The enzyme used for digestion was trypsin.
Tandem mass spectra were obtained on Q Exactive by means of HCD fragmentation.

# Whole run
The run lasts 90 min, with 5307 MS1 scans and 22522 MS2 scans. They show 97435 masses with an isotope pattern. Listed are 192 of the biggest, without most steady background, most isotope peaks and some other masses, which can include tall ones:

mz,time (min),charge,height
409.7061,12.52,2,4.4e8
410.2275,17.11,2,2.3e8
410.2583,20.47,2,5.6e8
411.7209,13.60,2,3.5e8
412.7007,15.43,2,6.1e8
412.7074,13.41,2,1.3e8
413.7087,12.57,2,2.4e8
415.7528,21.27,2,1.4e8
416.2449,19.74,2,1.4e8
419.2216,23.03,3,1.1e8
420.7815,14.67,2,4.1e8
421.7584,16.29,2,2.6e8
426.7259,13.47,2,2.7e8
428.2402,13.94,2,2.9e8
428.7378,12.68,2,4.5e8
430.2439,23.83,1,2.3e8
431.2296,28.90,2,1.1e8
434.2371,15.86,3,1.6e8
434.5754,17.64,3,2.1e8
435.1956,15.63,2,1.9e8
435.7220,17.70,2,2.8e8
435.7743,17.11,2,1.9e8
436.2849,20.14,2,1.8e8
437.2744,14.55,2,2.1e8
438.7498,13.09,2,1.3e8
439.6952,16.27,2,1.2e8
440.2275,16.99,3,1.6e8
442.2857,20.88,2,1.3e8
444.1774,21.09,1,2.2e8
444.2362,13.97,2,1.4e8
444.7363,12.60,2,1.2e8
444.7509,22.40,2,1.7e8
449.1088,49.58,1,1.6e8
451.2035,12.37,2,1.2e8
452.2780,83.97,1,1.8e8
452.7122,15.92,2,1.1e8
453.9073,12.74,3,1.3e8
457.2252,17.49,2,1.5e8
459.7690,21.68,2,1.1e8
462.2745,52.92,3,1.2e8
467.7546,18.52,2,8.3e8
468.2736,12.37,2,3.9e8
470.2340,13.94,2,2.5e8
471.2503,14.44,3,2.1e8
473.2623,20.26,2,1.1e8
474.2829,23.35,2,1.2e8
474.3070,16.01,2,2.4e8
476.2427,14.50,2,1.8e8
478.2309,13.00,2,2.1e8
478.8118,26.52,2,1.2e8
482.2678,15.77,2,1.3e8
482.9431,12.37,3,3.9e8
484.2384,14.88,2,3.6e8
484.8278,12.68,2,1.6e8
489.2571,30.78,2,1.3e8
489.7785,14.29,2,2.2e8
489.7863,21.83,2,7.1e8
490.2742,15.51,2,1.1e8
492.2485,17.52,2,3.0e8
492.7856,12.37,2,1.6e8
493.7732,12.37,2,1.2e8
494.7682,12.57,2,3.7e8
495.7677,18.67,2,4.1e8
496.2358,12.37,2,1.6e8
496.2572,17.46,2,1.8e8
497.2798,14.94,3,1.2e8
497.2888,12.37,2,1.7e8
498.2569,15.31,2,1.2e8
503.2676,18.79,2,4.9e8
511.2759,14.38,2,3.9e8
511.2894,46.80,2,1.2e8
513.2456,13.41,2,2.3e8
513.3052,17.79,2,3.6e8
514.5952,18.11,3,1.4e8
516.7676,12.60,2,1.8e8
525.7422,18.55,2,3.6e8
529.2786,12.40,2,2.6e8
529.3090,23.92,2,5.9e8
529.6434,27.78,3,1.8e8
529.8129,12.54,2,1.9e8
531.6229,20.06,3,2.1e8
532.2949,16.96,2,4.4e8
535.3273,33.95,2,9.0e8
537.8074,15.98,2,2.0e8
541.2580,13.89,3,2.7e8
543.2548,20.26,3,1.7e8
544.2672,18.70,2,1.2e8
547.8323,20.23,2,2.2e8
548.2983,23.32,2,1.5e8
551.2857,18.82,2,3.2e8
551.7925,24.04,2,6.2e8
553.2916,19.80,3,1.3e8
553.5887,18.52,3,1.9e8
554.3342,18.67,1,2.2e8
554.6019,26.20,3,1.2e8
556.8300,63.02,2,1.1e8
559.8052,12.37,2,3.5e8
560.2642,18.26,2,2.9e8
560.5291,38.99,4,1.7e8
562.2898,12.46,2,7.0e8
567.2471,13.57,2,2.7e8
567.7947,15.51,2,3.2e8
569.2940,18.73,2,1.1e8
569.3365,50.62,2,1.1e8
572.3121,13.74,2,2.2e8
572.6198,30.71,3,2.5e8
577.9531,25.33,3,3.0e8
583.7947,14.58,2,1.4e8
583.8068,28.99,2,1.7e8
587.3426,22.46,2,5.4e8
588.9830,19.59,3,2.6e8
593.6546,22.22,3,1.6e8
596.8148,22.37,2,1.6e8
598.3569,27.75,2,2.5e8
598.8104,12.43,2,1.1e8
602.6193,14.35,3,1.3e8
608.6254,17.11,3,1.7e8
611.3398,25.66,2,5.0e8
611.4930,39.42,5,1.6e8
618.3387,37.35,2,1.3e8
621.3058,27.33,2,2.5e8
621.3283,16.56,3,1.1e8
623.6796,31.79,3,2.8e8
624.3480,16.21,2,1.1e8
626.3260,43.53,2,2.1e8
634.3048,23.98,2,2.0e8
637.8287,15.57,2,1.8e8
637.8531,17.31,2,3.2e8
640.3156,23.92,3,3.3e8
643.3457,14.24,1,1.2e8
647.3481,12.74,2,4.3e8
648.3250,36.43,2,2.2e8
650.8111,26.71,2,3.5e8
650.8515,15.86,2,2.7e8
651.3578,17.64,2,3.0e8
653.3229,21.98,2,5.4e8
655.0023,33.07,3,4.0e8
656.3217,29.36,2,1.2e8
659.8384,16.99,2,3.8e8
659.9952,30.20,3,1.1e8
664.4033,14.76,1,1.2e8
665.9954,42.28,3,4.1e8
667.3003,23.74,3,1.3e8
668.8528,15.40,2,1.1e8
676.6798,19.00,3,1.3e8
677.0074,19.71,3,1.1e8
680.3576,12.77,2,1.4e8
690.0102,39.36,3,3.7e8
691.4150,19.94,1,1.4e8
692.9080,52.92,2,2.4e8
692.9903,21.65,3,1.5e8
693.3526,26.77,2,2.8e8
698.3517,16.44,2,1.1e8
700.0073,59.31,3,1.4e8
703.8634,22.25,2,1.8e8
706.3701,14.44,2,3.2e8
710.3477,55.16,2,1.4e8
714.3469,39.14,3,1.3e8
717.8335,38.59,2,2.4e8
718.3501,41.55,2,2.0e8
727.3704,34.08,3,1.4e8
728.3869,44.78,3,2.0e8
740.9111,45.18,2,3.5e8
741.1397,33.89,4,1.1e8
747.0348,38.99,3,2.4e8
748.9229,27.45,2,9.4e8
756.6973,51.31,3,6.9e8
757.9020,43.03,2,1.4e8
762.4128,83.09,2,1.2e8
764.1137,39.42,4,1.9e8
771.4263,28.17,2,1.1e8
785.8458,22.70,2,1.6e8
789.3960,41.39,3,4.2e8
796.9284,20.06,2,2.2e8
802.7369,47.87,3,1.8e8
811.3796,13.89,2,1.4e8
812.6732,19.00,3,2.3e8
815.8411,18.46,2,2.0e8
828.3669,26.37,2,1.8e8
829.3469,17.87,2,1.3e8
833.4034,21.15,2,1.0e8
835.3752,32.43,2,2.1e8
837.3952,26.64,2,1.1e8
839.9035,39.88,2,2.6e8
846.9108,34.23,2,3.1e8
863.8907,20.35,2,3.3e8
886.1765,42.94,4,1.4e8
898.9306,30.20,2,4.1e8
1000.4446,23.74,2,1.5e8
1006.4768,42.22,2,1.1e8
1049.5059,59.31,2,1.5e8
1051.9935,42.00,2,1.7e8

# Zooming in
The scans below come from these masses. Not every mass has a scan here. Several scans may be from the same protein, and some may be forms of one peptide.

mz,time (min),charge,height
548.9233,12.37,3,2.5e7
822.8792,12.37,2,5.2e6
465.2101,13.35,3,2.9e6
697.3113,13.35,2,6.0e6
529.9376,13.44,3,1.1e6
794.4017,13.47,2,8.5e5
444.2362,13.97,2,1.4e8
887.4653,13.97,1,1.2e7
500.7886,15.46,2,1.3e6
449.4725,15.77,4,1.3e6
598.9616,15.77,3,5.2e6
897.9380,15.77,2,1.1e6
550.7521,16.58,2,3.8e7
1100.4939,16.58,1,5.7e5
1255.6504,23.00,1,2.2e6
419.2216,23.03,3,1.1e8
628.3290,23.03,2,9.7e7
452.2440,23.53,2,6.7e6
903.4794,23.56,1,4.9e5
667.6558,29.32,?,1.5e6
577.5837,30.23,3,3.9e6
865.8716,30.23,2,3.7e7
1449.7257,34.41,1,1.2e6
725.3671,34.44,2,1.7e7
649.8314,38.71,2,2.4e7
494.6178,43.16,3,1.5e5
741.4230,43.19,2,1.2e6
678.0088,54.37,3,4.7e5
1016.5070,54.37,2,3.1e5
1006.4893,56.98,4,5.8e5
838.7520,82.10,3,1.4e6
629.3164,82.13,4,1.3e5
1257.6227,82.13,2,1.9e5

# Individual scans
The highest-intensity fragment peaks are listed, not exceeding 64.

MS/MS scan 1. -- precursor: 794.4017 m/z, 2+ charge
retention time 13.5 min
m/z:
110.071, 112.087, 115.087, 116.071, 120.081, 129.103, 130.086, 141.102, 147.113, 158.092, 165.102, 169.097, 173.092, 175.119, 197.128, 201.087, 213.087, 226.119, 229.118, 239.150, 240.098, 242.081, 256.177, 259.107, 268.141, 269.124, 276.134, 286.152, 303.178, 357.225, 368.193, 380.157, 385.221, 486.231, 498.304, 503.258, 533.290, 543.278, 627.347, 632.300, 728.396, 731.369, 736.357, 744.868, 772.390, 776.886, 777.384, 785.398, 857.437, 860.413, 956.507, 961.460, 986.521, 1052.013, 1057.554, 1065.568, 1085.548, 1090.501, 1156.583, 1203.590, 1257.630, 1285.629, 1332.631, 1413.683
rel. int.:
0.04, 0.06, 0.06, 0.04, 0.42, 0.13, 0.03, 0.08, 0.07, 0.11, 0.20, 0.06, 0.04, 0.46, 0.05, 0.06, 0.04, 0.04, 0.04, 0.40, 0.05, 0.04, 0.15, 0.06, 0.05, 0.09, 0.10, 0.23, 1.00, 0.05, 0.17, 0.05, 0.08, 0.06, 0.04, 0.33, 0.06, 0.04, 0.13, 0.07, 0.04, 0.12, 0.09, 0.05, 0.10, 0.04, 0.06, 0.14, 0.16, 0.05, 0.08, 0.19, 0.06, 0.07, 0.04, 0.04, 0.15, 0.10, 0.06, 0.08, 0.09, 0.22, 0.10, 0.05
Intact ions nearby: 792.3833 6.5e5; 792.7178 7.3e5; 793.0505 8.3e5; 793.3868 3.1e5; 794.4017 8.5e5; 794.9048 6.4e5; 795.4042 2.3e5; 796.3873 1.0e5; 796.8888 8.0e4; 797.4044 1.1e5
Candidates:
* VRELETEVEAEQR (high, 99%)
What each peak is: {"y1": 175.119, "y2": 303.178, "y4": 503.258, "y5": 632.300, "y6": 731.369, "y7": 860.413, "y8": 961.460, "y9": 1090.501, "y10": 1203.590, "y11": 1332.631, "y12++": 744.868, "b2": 256.177, "b3": 385.221, "b4": 498.304, "b5": 627.347, "b6": 728.396, "b7": 857.437, "b8": 956.507, "b9": 1085.548, "b9++": 543.278, "b10": 1156.583, "b11": 1285.629, "b12": 1413.683, "y1-NH3": 158.092, "y2-NH3": 286.152, "y4-NH3": 486.231, "y12-NH3++": 736.357, "b2-NH3": 239.150, "b3-NH3": 368.193, "a3": 357.225, "a9": 1057.554, "a11": 1257.630, "precursor-H2O++": 785.398, "int. EA-CO": 173.092, "int. EA": 201.087, "int. EV": 229.118, "imm R-NH3": 112.087}

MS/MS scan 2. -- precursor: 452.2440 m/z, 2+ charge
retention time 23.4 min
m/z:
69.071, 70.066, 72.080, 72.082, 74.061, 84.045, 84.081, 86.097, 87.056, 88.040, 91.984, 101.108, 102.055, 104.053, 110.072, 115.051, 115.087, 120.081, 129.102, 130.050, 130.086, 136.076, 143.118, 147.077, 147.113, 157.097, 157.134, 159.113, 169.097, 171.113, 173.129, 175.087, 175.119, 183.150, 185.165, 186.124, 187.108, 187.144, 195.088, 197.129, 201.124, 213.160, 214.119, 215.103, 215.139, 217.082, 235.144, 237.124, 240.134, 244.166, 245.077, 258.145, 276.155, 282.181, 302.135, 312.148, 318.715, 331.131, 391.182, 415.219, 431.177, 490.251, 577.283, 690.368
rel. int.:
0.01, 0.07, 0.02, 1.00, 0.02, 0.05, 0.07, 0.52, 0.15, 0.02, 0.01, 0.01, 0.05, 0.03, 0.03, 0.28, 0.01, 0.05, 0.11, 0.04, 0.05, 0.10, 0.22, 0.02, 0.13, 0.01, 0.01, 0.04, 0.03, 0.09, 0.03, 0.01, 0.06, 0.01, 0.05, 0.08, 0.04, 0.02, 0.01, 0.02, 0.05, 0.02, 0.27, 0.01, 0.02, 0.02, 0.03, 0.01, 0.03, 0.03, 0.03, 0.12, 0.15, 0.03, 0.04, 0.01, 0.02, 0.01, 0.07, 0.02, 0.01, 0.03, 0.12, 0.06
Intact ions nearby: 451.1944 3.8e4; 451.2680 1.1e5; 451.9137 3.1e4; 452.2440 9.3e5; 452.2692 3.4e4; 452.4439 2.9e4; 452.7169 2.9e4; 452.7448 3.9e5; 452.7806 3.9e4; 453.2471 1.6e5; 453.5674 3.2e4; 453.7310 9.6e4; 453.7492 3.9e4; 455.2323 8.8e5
Candidates:
* [+43.0058]-AVLSVDEK (fairly high, 90%)
What each peak is: {"y1": 147.113, "y2": 276.155, "y3": 391.182, "y4": 490.251, "y5": 577.283, "y6": 690.368, "b1": 115.051, "b2": 214.119, "y1-H2O": 129.102, "y1-NH3": 130.086, "y2-H2O": 258.145, "a1": 87.056, "a2": 186.124, "int. SV-CO": 159.113, "int. SV-H2O": 169.097, "int. LS-CO": 173.129, "int. VL-CO": 185.165, "int. SV": 187.108, "int. LS": 201.124, "int. VL": 213.160, "int. VD": 215.103, "int. DE-CO": 217.082, "int. DE": 245.077, "int. SVD": 302.135, "int. LSVD": 415.219, "int. SVDE": 431.177, "imm V": 72.082, "imm E-H2O": 84.045, "imm K-NH3": 84.081, "imm L/I": 86.097, "imm D": 88.040, "imm K": 101.108, "imm E": 102.055}

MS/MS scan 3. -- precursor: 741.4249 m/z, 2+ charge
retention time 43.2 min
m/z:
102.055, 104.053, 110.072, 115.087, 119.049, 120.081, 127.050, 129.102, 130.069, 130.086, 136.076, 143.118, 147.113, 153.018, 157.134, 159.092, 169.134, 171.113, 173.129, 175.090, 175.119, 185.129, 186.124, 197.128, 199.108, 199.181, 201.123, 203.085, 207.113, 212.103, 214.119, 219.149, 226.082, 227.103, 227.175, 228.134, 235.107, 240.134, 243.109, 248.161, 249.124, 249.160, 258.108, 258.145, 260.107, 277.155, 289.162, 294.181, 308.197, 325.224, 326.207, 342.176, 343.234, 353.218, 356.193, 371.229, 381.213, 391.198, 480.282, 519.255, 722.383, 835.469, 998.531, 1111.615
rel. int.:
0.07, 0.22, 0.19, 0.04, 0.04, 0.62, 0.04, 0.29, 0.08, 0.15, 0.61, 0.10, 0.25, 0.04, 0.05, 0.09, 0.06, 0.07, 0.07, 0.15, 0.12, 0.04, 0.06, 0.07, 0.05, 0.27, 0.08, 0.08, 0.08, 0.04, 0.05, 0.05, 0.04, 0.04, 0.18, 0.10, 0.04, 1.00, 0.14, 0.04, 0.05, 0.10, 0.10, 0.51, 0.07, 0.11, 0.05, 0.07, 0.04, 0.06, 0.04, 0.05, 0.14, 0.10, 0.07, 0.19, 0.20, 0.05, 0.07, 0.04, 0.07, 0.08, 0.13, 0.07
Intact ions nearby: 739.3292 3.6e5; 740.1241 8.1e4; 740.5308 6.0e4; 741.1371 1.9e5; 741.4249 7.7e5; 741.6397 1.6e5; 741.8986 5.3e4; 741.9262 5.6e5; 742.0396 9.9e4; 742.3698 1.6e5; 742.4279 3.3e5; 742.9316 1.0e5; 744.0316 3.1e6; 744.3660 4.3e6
Candidates:
* GSLIIYLNQVSFK (high, 99%)
What each peak is: {"y1": 147.113, "y2": 294.181, "y3": 381.213, "y4": 480.282, "y6": 722.383, "y7": 835.469, "y8": 998.531, "y9": 1111.615, "b3": 258.145, "b4": 371.229, "y1-H2O": 129.102, "y1-NH3": 130.086, "y2-NH3": 277.155, "b2-H2O": 127.050, "b3-H2O": 240.134, "b4-H2O": 353.218, "a4": 343.234, "int. SL-CO": 173.129, "int. LI-CO": 199.181, "int. SL": 201.123, "int. SF-CO": 207.113, "int. LI": 227.175, "int. LN": 228.134, "int. SF": 235.107, "int. NQ": 243.109, "int. NQV": 342.176, "int. LNQ": 356.193, "int. YLN": 391.198, "int. YLNQ": 519.255, "imm F": 120.081, "imm Y": 136.076}

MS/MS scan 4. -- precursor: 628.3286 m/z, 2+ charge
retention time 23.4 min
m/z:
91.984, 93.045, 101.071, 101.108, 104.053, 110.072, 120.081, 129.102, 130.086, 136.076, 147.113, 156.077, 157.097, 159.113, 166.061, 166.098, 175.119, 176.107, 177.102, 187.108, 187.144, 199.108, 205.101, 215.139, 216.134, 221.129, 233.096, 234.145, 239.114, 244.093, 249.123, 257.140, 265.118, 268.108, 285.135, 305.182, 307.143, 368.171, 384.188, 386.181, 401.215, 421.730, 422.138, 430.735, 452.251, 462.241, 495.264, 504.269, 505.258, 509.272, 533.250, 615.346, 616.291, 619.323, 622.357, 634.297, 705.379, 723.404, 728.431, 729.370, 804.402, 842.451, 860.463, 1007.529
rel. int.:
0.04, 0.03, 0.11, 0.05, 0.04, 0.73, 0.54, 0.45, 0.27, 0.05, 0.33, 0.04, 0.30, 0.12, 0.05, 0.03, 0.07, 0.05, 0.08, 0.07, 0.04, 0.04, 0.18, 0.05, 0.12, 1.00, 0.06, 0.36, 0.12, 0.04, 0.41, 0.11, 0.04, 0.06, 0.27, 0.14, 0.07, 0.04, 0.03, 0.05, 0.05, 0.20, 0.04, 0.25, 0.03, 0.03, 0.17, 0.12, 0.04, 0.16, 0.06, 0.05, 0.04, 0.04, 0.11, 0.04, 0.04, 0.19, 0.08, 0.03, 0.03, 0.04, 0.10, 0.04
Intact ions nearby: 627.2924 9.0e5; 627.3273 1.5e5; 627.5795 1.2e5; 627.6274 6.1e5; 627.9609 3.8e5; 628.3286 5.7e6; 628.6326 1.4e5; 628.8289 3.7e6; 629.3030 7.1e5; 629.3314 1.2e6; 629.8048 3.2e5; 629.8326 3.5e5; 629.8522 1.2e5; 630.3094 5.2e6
Candidates:
* TFFHTIGFASK (high, 99%)
What each peak is: {"y1": 147.113, "y2": 234.145, "y3": 305.182, "y4": 452.251, "y5": 509.272, "y6": 622.357, "y7": 723.404, "y8": 860.463, "y8++": 430.735, "y9": 1007.529, "y9++": 504.269, "b2": 249.123, "b4": 533.250, "b5": 634.297, "b7": 804.402, "y1-H2O": 129.102, "y1-NH3": 130.086, "y2-H2O": 216.134, "y8-H2O": 842.451, "y8-H2O++": 421.730, "y9-H2O++": 495.264, "b5-H2O": 616.291, "b6-H2O": 729.370, "a2": 221.129, "a4": 505.258, "precursor-H2O++": 619.323, "int. TI-CO": 187.144, "int. TI": 215.139, "int. HT": 239.114, "int. FH-CO": 257.140, "int. FH": 285.135, "int. FHT-H2O": 368.171, "int. FHT": 386.181, "imm K": 101.108, "imm H": 110.072, "imm F": 120.081}

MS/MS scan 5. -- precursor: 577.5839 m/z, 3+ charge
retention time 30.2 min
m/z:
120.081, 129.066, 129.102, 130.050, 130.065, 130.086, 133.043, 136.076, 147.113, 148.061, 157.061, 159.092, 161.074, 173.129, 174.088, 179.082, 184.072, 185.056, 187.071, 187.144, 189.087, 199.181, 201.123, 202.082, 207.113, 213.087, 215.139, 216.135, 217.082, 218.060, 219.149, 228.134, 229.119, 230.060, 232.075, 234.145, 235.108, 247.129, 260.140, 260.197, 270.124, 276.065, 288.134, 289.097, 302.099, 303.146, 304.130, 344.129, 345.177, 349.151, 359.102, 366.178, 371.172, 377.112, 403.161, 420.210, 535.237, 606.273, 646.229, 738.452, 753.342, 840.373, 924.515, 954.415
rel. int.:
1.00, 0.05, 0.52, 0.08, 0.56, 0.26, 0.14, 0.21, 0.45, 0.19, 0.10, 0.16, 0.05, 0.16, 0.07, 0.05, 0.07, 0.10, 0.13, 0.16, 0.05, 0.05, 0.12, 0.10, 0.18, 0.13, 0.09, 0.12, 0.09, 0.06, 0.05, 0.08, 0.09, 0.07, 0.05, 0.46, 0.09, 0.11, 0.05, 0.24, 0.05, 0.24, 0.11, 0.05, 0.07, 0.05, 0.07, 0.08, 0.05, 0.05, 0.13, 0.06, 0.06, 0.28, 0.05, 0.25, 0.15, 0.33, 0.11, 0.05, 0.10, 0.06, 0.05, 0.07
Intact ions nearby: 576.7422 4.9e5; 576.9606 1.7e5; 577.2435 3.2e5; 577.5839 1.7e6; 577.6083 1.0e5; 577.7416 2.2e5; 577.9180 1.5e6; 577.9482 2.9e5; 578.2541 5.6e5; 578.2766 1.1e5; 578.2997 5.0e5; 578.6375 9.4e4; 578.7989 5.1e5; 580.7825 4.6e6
Candidates:
* C[+57.0215]DTWTINSFADGESK (high, 99%)
What each peak is: {"y1": 147.113, "y2": 234.145, "y4": 420.210, "y5": 535.237, "y6": 606.273, "y7": 753.342, "y8": 840.373, "y9": 954.415, "b2": 276.065, "b3": 377.112, "y1-H2O": 129.102, "y1-NH3": 130.086, "y2-H2O": 216.135, "y3-H2O": 345.177, "b3-H2O": 359.102, "b5-H2O": 646.229, "a1": 133.043, "int. NS-CO": 174.088, "int. NS-H2O": 184.072, "int. AD": 187.071, "int. TI-CO": 187.144, "int. DT-CO": 189.087, "int. NS": 202.082, "int. SF-CO": 207.113, "int. TI": 215.139, "int. DT": 217.082, "int. IN": 228.134, "int. SF": 235.108, "int. TW-CO": 260.140, "int. TW-H2O": 270.124, "int. TW": 288.134, "int. DGE": 302.099, "int. NSF": 349.151, "int. DTW": 403.161, "imm F": 120.081, "imm W": 159.092}

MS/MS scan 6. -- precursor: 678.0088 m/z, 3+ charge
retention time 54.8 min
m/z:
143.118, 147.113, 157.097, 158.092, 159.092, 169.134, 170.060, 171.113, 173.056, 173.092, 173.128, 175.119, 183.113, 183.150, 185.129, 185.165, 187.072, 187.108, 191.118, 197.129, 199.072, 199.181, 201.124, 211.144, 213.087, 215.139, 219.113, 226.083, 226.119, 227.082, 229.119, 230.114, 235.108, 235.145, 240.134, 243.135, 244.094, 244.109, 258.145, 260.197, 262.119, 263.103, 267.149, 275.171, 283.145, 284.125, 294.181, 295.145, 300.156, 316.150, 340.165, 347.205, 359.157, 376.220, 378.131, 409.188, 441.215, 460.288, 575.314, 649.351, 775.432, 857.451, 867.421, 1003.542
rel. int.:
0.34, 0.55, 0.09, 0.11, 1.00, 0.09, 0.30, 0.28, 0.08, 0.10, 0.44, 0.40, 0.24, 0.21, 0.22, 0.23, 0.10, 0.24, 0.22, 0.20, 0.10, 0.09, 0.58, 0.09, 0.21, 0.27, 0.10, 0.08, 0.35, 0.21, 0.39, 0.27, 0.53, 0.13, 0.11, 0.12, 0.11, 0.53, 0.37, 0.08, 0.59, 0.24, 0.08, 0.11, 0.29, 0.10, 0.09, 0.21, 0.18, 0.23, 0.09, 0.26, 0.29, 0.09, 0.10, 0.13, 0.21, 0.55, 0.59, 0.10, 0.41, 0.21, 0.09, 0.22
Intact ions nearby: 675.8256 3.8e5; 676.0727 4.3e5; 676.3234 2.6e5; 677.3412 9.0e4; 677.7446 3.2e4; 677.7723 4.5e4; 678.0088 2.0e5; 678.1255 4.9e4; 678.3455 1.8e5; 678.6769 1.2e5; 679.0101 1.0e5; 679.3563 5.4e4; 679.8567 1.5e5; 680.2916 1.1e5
Candidates:
* [+43.0058]-AFFYVDDKDLTVDITAR (fairly high, 85%)
What each peak is: {"y1": 175.119, "y3": 347.205, "y4": 460.288, "y5": 575.314, "y7": 775.432, "y9": 1003.542, "b2": 262.119, "b3": 409.188, "y1-NH3": 158.092, "b2-H2O": 244.109, "int. TVD": 316.150, "int. DDK": 359.157}

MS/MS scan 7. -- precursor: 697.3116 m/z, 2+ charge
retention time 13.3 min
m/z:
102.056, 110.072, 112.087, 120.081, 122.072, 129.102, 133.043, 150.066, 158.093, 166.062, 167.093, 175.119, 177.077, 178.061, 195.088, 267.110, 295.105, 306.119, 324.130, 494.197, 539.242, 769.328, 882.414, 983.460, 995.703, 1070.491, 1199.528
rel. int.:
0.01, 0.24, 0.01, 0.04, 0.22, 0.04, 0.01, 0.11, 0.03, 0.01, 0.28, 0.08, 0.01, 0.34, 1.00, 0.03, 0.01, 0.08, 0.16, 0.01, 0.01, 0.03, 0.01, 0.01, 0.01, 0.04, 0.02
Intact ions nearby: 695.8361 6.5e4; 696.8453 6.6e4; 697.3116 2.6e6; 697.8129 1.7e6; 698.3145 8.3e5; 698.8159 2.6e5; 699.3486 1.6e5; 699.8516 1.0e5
Candidates:
* GHESTITEC[+57.0215]GFR (high, 99%)
What each peak is: {"y1": 175.119, "y4": 539.242, "y6": 769.328, "y7": 882.414, "y8": 983.460, "y9": 1070.491, "y10": 1199.528, "b2": 195.088, "b3": 324.130, "y1-NH3": 158.093, "b2-H2O": 177.077, "b3-H2O": 306.119, "b5-H2O": 494.197, "a2": 167.093, "int. HE": 267.110, "imm E": 102.056, "imm H": 110.072, "imm R-NH3": 112.087, "imm F": 120.081, "imm C(cam)": 133.043}

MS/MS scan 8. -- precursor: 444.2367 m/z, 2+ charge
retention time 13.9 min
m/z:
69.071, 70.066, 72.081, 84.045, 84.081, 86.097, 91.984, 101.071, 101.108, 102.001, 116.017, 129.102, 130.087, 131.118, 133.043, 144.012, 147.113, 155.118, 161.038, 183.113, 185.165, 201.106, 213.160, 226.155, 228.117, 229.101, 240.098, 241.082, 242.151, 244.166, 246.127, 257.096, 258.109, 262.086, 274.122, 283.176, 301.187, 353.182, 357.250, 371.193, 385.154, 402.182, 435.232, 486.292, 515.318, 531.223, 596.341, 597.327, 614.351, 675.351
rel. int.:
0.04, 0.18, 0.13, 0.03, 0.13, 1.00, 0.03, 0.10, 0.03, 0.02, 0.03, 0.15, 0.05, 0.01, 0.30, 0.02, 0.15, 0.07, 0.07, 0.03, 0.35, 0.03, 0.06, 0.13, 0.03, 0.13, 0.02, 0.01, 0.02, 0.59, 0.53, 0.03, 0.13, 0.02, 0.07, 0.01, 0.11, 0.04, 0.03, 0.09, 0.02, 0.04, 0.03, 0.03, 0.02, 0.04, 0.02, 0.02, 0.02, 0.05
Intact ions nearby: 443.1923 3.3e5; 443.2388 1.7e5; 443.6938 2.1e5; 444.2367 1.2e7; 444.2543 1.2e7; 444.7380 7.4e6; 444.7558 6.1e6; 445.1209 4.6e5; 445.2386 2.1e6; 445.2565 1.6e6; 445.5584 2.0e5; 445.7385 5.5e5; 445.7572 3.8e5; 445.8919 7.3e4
Candidates:
* C[+57.0215]LQEIPK (high, 99%)
What each peak is: {"y1": 147.113, "y2": 244.166, "y3": 357.250, "y4": 486.292, "y5": 614.351, "b2": 274.122, "b3": 402.182, "b4": 531.223, "y1-H2O": 129.102, "y1-NH3": 130.087, "y2-H2O": 226.155, "y5-H2O": 596.341, "y5-NH3": 597.327, "b3-NH3": 385.154, "a1": 133.043, "a2": 246.127, "precursor-H2O++": 435.232, "int. QE-H2O": 240.098, "int. LQ": 242.151, "int. QE": 258.109, "int. LQE-H2O": 353.182, "int. LQE": 371.193, "imm P": 70.066, "imm E-H2O": 84.045, "imm K-NH3": 84.081, "imm L/I": 86.097, "imm Q": 101.071, "imm K": 101.108}

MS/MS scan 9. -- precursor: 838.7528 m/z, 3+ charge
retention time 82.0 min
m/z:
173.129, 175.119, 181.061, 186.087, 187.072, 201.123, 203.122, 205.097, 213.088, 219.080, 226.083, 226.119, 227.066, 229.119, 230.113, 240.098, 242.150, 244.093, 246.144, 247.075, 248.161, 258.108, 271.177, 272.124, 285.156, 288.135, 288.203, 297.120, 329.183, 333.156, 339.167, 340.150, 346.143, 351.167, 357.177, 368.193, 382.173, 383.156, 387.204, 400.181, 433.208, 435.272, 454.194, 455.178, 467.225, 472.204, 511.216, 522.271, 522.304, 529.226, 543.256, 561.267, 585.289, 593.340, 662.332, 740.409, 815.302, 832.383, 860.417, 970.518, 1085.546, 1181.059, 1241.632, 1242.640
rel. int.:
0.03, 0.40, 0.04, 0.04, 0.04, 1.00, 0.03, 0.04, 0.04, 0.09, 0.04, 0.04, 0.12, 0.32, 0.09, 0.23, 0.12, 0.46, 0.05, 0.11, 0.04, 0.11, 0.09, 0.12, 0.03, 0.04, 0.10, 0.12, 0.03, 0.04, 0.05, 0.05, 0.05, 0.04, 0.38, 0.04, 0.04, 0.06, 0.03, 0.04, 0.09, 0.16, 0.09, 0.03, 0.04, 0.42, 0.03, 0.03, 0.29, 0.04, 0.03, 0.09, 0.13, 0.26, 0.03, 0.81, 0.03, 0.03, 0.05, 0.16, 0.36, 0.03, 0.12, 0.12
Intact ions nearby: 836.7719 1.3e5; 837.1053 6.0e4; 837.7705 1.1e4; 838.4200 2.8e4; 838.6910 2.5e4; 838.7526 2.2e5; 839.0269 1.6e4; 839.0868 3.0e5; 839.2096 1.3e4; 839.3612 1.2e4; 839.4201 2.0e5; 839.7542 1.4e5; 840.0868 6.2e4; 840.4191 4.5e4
Candidates:
* DIQDLQFGVEQGVDMVFASFIR (high, 99%)
What each peak is: {"y1": 175.119, "y2": 288.203, "y3": 435.272, "y4": 522.304, "y5": 593.340, "y6": 740.409, "y8": 970.518, "y9": 1085.546, "y11": 1241.632, "b2": 229.119, "b3": 357.177, "b4": 472.204, "b5": 585.289, "b7": 860.417, "y2-NH3": 271.177, "b3-H2O": 339.167, "b3-NH3": 340.150, "b4-H2O": 454.194, "b4-NH3": 455.178, "a2": 201.123, "a3": 329.183, "int. QG": 186.087, "int. FG": 205.097, "int. DM-CO": 219.080, "int. EQ-CO": 230.113, "int. EQ-H2O": 240.098, "int. IQ": 242.150, "int. QD": 244.093, "int. DM": 247.075, "int. EQ": 258.108, "int. GVD": 272.124, "int. QGV": 285.156, "int. QFG": 333.156, "int. VDM": 346.143, "int. QGVD": 400.181, "int. FGVE": 433.208, "y11 13C": 1242.640}

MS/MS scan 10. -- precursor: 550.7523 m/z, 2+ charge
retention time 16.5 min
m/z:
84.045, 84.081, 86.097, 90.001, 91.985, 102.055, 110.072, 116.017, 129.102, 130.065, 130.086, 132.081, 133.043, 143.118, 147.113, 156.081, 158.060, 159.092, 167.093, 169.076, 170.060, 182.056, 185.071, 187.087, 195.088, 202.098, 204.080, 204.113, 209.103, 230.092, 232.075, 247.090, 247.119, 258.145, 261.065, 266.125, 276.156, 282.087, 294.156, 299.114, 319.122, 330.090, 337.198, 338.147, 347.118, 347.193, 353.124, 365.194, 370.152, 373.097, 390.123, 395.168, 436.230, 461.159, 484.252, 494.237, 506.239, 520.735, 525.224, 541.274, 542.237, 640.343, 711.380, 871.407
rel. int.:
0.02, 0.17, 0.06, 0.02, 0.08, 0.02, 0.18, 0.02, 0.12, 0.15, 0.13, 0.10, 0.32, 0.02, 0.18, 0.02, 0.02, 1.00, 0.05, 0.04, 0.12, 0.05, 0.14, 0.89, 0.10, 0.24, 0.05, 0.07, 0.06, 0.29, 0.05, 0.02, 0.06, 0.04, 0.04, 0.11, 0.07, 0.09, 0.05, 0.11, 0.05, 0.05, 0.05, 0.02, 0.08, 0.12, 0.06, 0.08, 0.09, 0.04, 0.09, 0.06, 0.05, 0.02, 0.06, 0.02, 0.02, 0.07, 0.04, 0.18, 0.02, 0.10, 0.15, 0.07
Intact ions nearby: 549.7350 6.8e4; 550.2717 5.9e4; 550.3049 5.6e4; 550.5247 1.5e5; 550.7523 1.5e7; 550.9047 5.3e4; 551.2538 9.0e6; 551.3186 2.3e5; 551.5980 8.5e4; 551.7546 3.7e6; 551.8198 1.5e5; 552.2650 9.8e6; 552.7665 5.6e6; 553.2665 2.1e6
Candidates:
* [+43.0058]-WC[+57.0215]AVGHAEK (fairly high, 90%)
What each peak is: {"y1": 147.113, "y2": 276.156, "y3": 347.193, "y4": 484.252, "y5": 541.274, "y6": 640.343, "y7": 711.380, "y8": 871.407, "b1": 230.092, "b2": 390.123, "b3": 461.159, "y1-H2O": 129.102, "y1-NH3": 130.086, "y2-H2O": 258.145, "a1": 202.098, "precursor-NH3++": 542.237, "int. GH-CO": 167.093, "int. GH": 195.088, "int. C[+57.0215]A-CO": 204.080, "int. HA": 209.103, "int. C[+57.0215]A": 232.075, "int. GHA": 266.125, "int. VGH": 294.156, "int. HAE": 338.147, "int. AVGH": 365.194, "int. GHAE": 395.168, "imm E-H2O": 84.045, "imm K-NH3": 84.081, "imm E": 102.055, "imm H": 110.072, "imm C(cam)": 133.043, "imm W": 159.092}

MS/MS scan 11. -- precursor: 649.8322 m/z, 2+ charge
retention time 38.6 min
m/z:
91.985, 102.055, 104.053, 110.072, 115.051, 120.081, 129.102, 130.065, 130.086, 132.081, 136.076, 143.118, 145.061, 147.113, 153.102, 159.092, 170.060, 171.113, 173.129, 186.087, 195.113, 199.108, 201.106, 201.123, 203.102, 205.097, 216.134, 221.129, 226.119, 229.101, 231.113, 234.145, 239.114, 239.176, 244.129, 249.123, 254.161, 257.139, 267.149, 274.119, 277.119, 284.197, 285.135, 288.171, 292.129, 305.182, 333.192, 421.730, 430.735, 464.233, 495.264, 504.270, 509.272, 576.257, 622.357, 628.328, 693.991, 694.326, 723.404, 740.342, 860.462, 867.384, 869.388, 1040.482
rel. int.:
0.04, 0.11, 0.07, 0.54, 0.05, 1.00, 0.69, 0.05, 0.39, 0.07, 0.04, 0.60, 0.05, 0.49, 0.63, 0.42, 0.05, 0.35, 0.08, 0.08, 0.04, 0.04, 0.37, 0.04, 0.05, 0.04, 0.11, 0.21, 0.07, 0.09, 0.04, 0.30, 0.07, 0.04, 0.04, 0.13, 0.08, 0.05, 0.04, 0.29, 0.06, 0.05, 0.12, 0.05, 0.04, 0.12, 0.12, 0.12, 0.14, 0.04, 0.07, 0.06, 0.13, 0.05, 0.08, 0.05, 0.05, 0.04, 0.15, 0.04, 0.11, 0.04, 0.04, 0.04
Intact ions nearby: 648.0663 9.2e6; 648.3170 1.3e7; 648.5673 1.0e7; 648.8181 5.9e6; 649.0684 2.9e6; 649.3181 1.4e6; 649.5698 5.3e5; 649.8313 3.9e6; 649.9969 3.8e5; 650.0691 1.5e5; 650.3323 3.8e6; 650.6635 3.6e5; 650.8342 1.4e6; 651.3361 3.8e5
Relative to scan 4, the neutral mass is about 43.01 Da heavier. The peaks in common include scan 4's y2, y3, y5, y6, y7, y8, y8++ and y9++. Moved by the same mass: scan 4's b2 to 292.129, b4 to 576.257.
Candidates:
* [+43.0058]-TFFHTIGFASK (fairly high, 90%)
What each peak is: {"y1": 147.113, "y2": 234.145, "y3": 305.182, "y5": 509.272, "y6": 622.357, "y7": 723.404, "y8": 860.462, "y8++": 430.735, "y9++": 504.270, "b1": 145.061, "b2": 292.129, "b4": 576.257, "y1-H2O": 129.102, "y1-NH3": 130.086, "y2-H2O": 216.134, "y8-H2O++": 421.730, "y9-H2O++": 495.264, "b2-H2O": 274.119, "int. IG-CO": 143.118, "int. IG": 171.113, "int. GF": 205.097, "int. HT": 239.114, "int. FH-CO": 257.139, "int. FH": 285.135, "imm H": 110.072, "imm F": 120.081}

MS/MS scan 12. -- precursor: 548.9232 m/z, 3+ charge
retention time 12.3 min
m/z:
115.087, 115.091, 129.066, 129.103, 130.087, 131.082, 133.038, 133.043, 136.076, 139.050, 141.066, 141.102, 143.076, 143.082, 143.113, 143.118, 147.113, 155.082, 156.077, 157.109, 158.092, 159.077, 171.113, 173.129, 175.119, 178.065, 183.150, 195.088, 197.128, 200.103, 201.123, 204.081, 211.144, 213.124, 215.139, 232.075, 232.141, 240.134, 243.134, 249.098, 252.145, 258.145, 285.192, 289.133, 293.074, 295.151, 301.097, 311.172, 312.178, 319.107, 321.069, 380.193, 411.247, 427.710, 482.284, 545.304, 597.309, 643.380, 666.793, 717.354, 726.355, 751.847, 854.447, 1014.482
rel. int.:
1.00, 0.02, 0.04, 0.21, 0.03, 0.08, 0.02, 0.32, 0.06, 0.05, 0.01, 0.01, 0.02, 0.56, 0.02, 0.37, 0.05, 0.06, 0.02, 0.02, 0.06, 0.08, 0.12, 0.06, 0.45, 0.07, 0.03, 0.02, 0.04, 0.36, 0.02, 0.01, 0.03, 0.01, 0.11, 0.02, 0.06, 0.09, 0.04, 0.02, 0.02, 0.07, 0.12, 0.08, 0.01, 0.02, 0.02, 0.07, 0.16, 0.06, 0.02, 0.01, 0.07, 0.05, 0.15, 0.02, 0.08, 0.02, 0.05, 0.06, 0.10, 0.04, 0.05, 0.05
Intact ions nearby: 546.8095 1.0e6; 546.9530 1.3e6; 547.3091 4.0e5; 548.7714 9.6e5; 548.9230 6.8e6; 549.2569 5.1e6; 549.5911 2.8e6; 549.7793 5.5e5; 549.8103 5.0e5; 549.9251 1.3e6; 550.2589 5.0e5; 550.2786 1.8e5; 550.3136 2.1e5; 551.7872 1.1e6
Candidates:
* AAGLSAC[+57.0215]C[+57.0215]KEDAVHR (high, 99%)
What each peak is: {"y1": 175.119, "y2": 312.178, "y3": 411.247, "y4": 482.284, "y5": 597.309, "y6": 726.355, "y7": 854.447, "y8": 1014.482, "y11++": 666.793, "y13++": 751.847, "b2": 143.082, "b3": 200.103, "y1-H2O": 157.109, "y1-NH3": 158.092, "y2-NH3": 295.151, "a2": 115.087, "int. AG": 129.066, "int. SA-CO": 131.082, "int. SA-H2O": 141.066, "int. GL-CO": 143.118, "int. SA": 159.077, "int. GL": 171.113, "int. LS-CO": 173.129, "int. LS": 201.123, "int. AC[+57.0215]-CO": 204.081, "int. AC[+57.0215]": 232.075, "int. KE-H2O": 240.134, "int. KE": 258.145, "int. C[+57.0215]K": 289.133, "int. C[+57.0215]C[+57.0215]-CO": 293.074, "int. SAC[+57.0215]-H2O": 301.097, "int. SAC[+57.0215]": 319.107, "int. C[+57.0215]C[+57.0215]": 321.069, "imm C(cam)": 133.043}

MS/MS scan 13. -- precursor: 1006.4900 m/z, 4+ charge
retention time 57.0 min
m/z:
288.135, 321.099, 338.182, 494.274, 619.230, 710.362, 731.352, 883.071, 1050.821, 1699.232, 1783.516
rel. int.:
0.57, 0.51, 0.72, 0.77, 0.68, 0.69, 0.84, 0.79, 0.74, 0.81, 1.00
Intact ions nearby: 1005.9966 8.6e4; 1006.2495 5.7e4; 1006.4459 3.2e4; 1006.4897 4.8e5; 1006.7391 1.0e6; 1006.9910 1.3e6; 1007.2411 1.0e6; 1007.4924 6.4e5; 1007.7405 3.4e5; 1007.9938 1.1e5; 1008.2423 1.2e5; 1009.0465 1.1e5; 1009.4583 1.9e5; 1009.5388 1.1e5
Candidates:
* RVNEMTWAQVASGVTDLTGEVHNLISDQDFQSGVYR (low, 60%)
What each peak is: {"y2": 338.182, "y4": 494.274, "b6": 731.352}

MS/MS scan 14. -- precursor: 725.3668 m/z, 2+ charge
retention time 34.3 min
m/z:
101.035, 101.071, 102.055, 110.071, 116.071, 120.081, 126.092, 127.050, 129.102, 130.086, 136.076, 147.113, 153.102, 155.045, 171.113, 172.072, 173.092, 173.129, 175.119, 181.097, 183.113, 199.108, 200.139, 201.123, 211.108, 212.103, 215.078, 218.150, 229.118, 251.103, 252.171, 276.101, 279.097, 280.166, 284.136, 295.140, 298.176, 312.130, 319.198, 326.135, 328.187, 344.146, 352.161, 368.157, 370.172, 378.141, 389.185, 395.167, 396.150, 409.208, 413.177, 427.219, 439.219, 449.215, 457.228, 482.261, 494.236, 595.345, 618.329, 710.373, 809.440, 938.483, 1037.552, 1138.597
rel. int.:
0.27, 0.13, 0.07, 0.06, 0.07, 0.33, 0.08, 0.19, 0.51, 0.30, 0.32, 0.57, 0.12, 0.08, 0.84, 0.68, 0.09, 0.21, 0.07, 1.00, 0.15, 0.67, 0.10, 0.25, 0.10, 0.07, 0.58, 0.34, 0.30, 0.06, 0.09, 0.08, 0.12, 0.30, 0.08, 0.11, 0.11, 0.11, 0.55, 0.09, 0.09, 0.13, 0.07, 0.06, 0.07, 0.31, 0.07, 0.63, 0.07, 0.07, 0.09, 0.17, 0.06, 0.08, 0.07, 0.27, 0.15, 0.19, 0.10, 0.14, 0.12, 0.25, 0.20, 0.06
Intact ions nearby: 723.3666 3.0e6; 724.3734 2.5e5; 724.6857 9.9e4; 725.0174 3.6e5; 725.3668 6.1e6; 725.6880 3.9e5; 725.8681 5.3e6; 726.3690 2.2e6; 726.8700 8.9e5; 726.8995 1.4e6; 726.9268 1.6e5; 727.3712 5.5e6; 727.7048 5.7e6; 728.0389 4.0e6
Candidates:
* [+43.0058]-GNPTVEVDLYTAK (fairly high, 90%)
What each peak is: {"y1": 147.113, "y2": 218.150, "y3": 319.198, "y4": 482.261, "y5": 595.345, "y6": 710.373, "y7": 809.440, "y8": 938.483, "y9": 1037.552, "y10": 1138.597, "y11++": 618.329, "b1": 101.035, "b2": 215.078, "b3": 312.130, "b4": 413.177, "y1-H2O": 129.102, "y1-NH3": 130.086, "y2-H2O": 200.139, "y2-NH3": 201.123, "b4-H2O": 395.167, "b4-NH3": 396.150, "b5-H2O": 494.236, "a3": 284.136, "int. PT-CO": 171.113, "int. TA": 173.092, "int. PT-H2O": 181.097, "int. PT": 199.108, "int. VE-H2O": 211.108, "int. NP": 212.103, "int. VE": 229.118, "int. PTV-H2O": 280.166, "int. PTV": 298.176, "int. EVD-H2O": 326.135, "int. VEV": 328.187, "int. EVD": 344.146, "int. PTVE": 427.219, "int. EVDL": 457.228, "imm E": 102.055, "imm Y": 136.076}

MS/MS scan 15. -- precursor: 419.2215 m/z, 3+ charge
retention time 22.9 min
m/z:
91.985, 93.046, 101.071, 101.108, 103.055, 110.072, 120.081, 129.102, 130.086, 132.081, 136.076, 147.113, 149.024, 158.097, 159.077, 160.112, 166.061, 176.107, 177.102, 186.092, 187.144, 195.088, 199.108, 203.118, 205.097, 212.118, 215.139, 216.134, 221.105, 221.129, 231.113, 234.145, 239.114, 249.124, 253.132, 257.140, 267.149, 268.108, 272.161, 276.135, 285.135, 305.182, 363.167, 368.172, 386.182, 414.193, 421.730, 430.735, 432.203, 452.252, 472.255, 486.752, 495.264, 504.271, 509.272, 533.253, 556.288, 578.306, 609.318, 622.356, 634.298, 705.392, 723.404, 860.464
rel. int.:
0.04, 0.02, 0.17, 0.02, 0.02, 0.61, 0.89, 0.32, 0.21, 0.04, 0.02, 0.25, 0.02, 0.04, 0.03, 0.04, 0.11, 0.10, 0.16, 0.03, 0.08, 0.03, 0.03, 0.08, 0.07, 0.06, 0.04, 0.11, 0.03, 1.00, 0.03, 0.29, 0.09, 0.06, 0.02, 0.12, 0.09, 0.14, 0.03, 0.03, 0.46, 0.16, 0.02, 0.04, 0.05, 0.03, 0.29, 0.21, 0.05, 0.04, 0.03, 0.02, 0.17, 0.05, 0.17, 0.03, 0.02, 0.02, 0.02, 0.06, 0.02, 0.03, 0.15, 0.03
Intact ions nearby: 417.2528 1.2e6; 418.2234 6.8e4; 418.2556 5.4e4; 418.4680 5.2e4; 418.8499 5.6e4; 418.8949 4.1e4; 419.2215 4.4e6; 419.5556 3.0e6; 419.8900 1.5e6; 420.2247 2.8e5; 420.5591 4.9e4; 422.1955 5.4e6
The same neutral mass as scan 4, at another charge. Shared peaks include scan 4's y3, y4, y5, y6, y7, y8, y8++ and y9++.
Candidates:
* TFFHTIGFASK (high, 99%)
What each peak is: {"y1": 147.113, "y2": 234.145, "y3": 305.182, "y4": 452.252, "y5": 509.272, "y6": 622.356, "y7": 723.404, "y8": 860.464, "y8++": 430.735, "y9++": 504.271, "b2": 249.124, "b4": 533.253, "b5": 634.298, "y1-H2O": 129.102, "y1-NH3": 130.086, "y2-H2O": 216.134, "y7-H2O": 705.392, "y8-H2O++": 421.730, "y9-H2O++": 495.264, "b2-H2O": 231.113, "a2": 221.129, "int. AS": 159.077, "int. GF-CO": 177.102, "int. TI-CO": 187.144, "int. GF": 205.097, "int. TI": 215.139, "int. HT-H2O": 221.105, "int. HT": 239.114, "int. FH-CO": 257.140, "int. TIG": 272.161, "int. GFA": 276.135, "int. FH": 285.135, "int. GFAS": 363.167, "int. FHT-H2O": 368.172, "int. FHT": 386.182, "int. FFH": 432.203, "imm K": 101.108, "imm H": 110.072, "imm F": 120.081}

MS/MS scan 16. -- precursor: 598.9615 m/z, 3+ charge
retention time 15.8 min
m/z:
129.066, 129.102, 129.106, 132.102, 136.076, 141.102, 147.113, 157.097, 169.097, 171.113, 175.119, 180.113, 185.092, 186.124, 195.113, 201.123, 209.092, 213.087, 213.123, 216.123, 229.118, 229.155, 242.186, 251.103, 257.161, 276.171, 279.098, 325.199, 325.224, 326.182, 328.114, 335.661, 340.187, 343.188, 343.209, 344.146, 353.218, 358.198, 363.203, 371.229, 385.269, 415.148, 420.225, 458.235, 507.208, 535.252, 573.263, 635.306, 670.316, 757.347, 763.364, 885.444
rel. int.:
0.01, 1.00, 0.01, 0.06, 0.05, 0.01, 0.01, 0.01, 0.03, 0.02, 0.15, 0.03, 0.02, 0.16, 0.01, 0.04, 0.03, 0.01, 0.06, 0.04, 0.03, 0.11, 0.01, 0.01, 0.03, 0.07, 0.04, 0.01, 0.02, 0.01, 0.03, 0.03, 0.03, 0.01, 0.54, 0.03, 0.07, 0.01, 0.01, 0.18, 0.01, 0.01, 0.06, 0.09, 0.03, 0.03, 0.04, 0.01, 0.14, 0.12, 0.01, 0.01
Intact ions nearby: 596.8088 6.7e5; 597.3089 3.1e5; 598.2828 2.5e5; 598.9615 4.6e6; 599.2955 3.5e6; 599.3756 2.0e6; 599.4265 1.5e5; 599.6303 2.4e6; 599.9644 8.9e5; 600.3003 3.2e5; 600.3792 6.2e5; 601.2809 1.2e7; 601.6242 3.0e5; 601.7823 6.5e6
Candidates:
* AGKYDLDFKSPDDPAR (high, 99%)
What each peak is: {"y1": 175.119, "y3": 343.209, "y4": 458.235, "y5": 573.263, "y6": 670.316, "y6++": 335.661, "y7": 757.347, "y8": 885.444, "b2": 129.066, "b3": 257.161, "b4": 420.225, "b5": 535.252, "b7": 763.364, "y3-H2O": 325.199, "y3-NH3": 326.182, "int. PDD": 328.114, "int. DLD": 344.146, "int. FKS": 363.203, "int. SPDD": 415.148, "int. YDLD": 507.208, "imm Y": 136.076}

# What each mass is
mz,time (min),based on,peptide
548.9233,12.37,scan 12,AAGLSAC[+57.0215]C[+57.0215]KEDAVHR
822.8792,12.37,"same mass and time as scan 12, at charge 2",AAGLSAC[+57.0215]C[+57.0215]KEDAVHR
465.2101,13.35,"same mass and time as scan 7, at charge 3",GHESTITEC[+57.0215]GFR
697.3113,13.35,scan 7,GHESTITEC[+57.0215]GFR
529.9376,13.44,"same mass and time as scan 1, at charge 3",VRELETEVEAEQR
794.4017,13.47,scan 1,VRELETEVEAEQR
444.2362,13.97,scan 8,C[+57.0215]LQEIPK
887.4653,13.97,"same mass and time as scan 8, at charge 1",C[+57.0215]LQEIPK
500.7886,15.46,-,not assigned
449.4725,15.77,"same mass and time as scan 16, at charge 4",AGKYDLDFKSPDDPAR
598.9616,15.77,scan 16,AGKYDLDFKSPDDPAR
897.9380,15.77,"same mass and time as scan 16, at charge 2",AGKYDLDFKSPDDPAR
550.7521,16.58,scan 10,[+43.0058]-WC[+57.0215]AVGHAEK
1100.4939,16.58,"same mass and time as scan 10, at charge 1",[+43.0058]-WC[+57.0215]AVGHAEK
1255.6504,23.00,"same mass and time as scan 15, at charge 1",TFFHTIGFASK
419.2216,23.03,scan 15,TFFHTIGFASK
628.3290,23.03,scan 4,TFFHTIGFASK
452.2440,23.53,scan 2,[+43.0058]-AVLSVDEK
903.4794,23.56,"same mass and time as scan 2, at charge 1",[+43.0058]-AVLSVDEK
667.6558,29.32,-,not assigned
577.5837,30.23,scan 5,C[+57.0215]DTWTINSFADGESK
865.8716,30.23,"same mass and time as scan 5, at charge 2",C[+57.0215]DTWTINSFADGESK
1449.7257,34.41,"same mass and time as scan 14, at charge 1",[+43.0058]-GNPTVEVDLYTAK
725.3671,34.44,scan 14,[+43.0058]-GNPTVEVDLYTAK
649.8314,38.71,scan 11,[+43.0058]-TFFHTIGFASK
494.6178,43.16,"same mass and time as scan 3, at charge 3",GSLIIYLNQVSFK
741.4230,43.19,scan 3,GSLIIYLNQVSFK
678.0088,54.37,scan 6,[+43.0058]-AFFYVDDKDLTVDITAR
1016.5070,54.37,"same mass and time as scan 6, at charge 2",[+43.0058]-AFFYVDDKDLTVDITAR
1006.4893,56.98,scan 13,RVNEMTWAQVASGVTDLTGEVHNLISDQDFQSGVYR (uncertain)
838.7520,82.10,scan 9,DIQDLQFGVEQGVDMVFASFIR
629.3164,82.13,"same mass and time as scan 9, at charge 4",DIQDLQFGVEQGVDMVFASFIR
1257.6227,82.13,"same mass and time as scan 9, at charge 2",DIQDLQFGVEQGVDMVFASFIR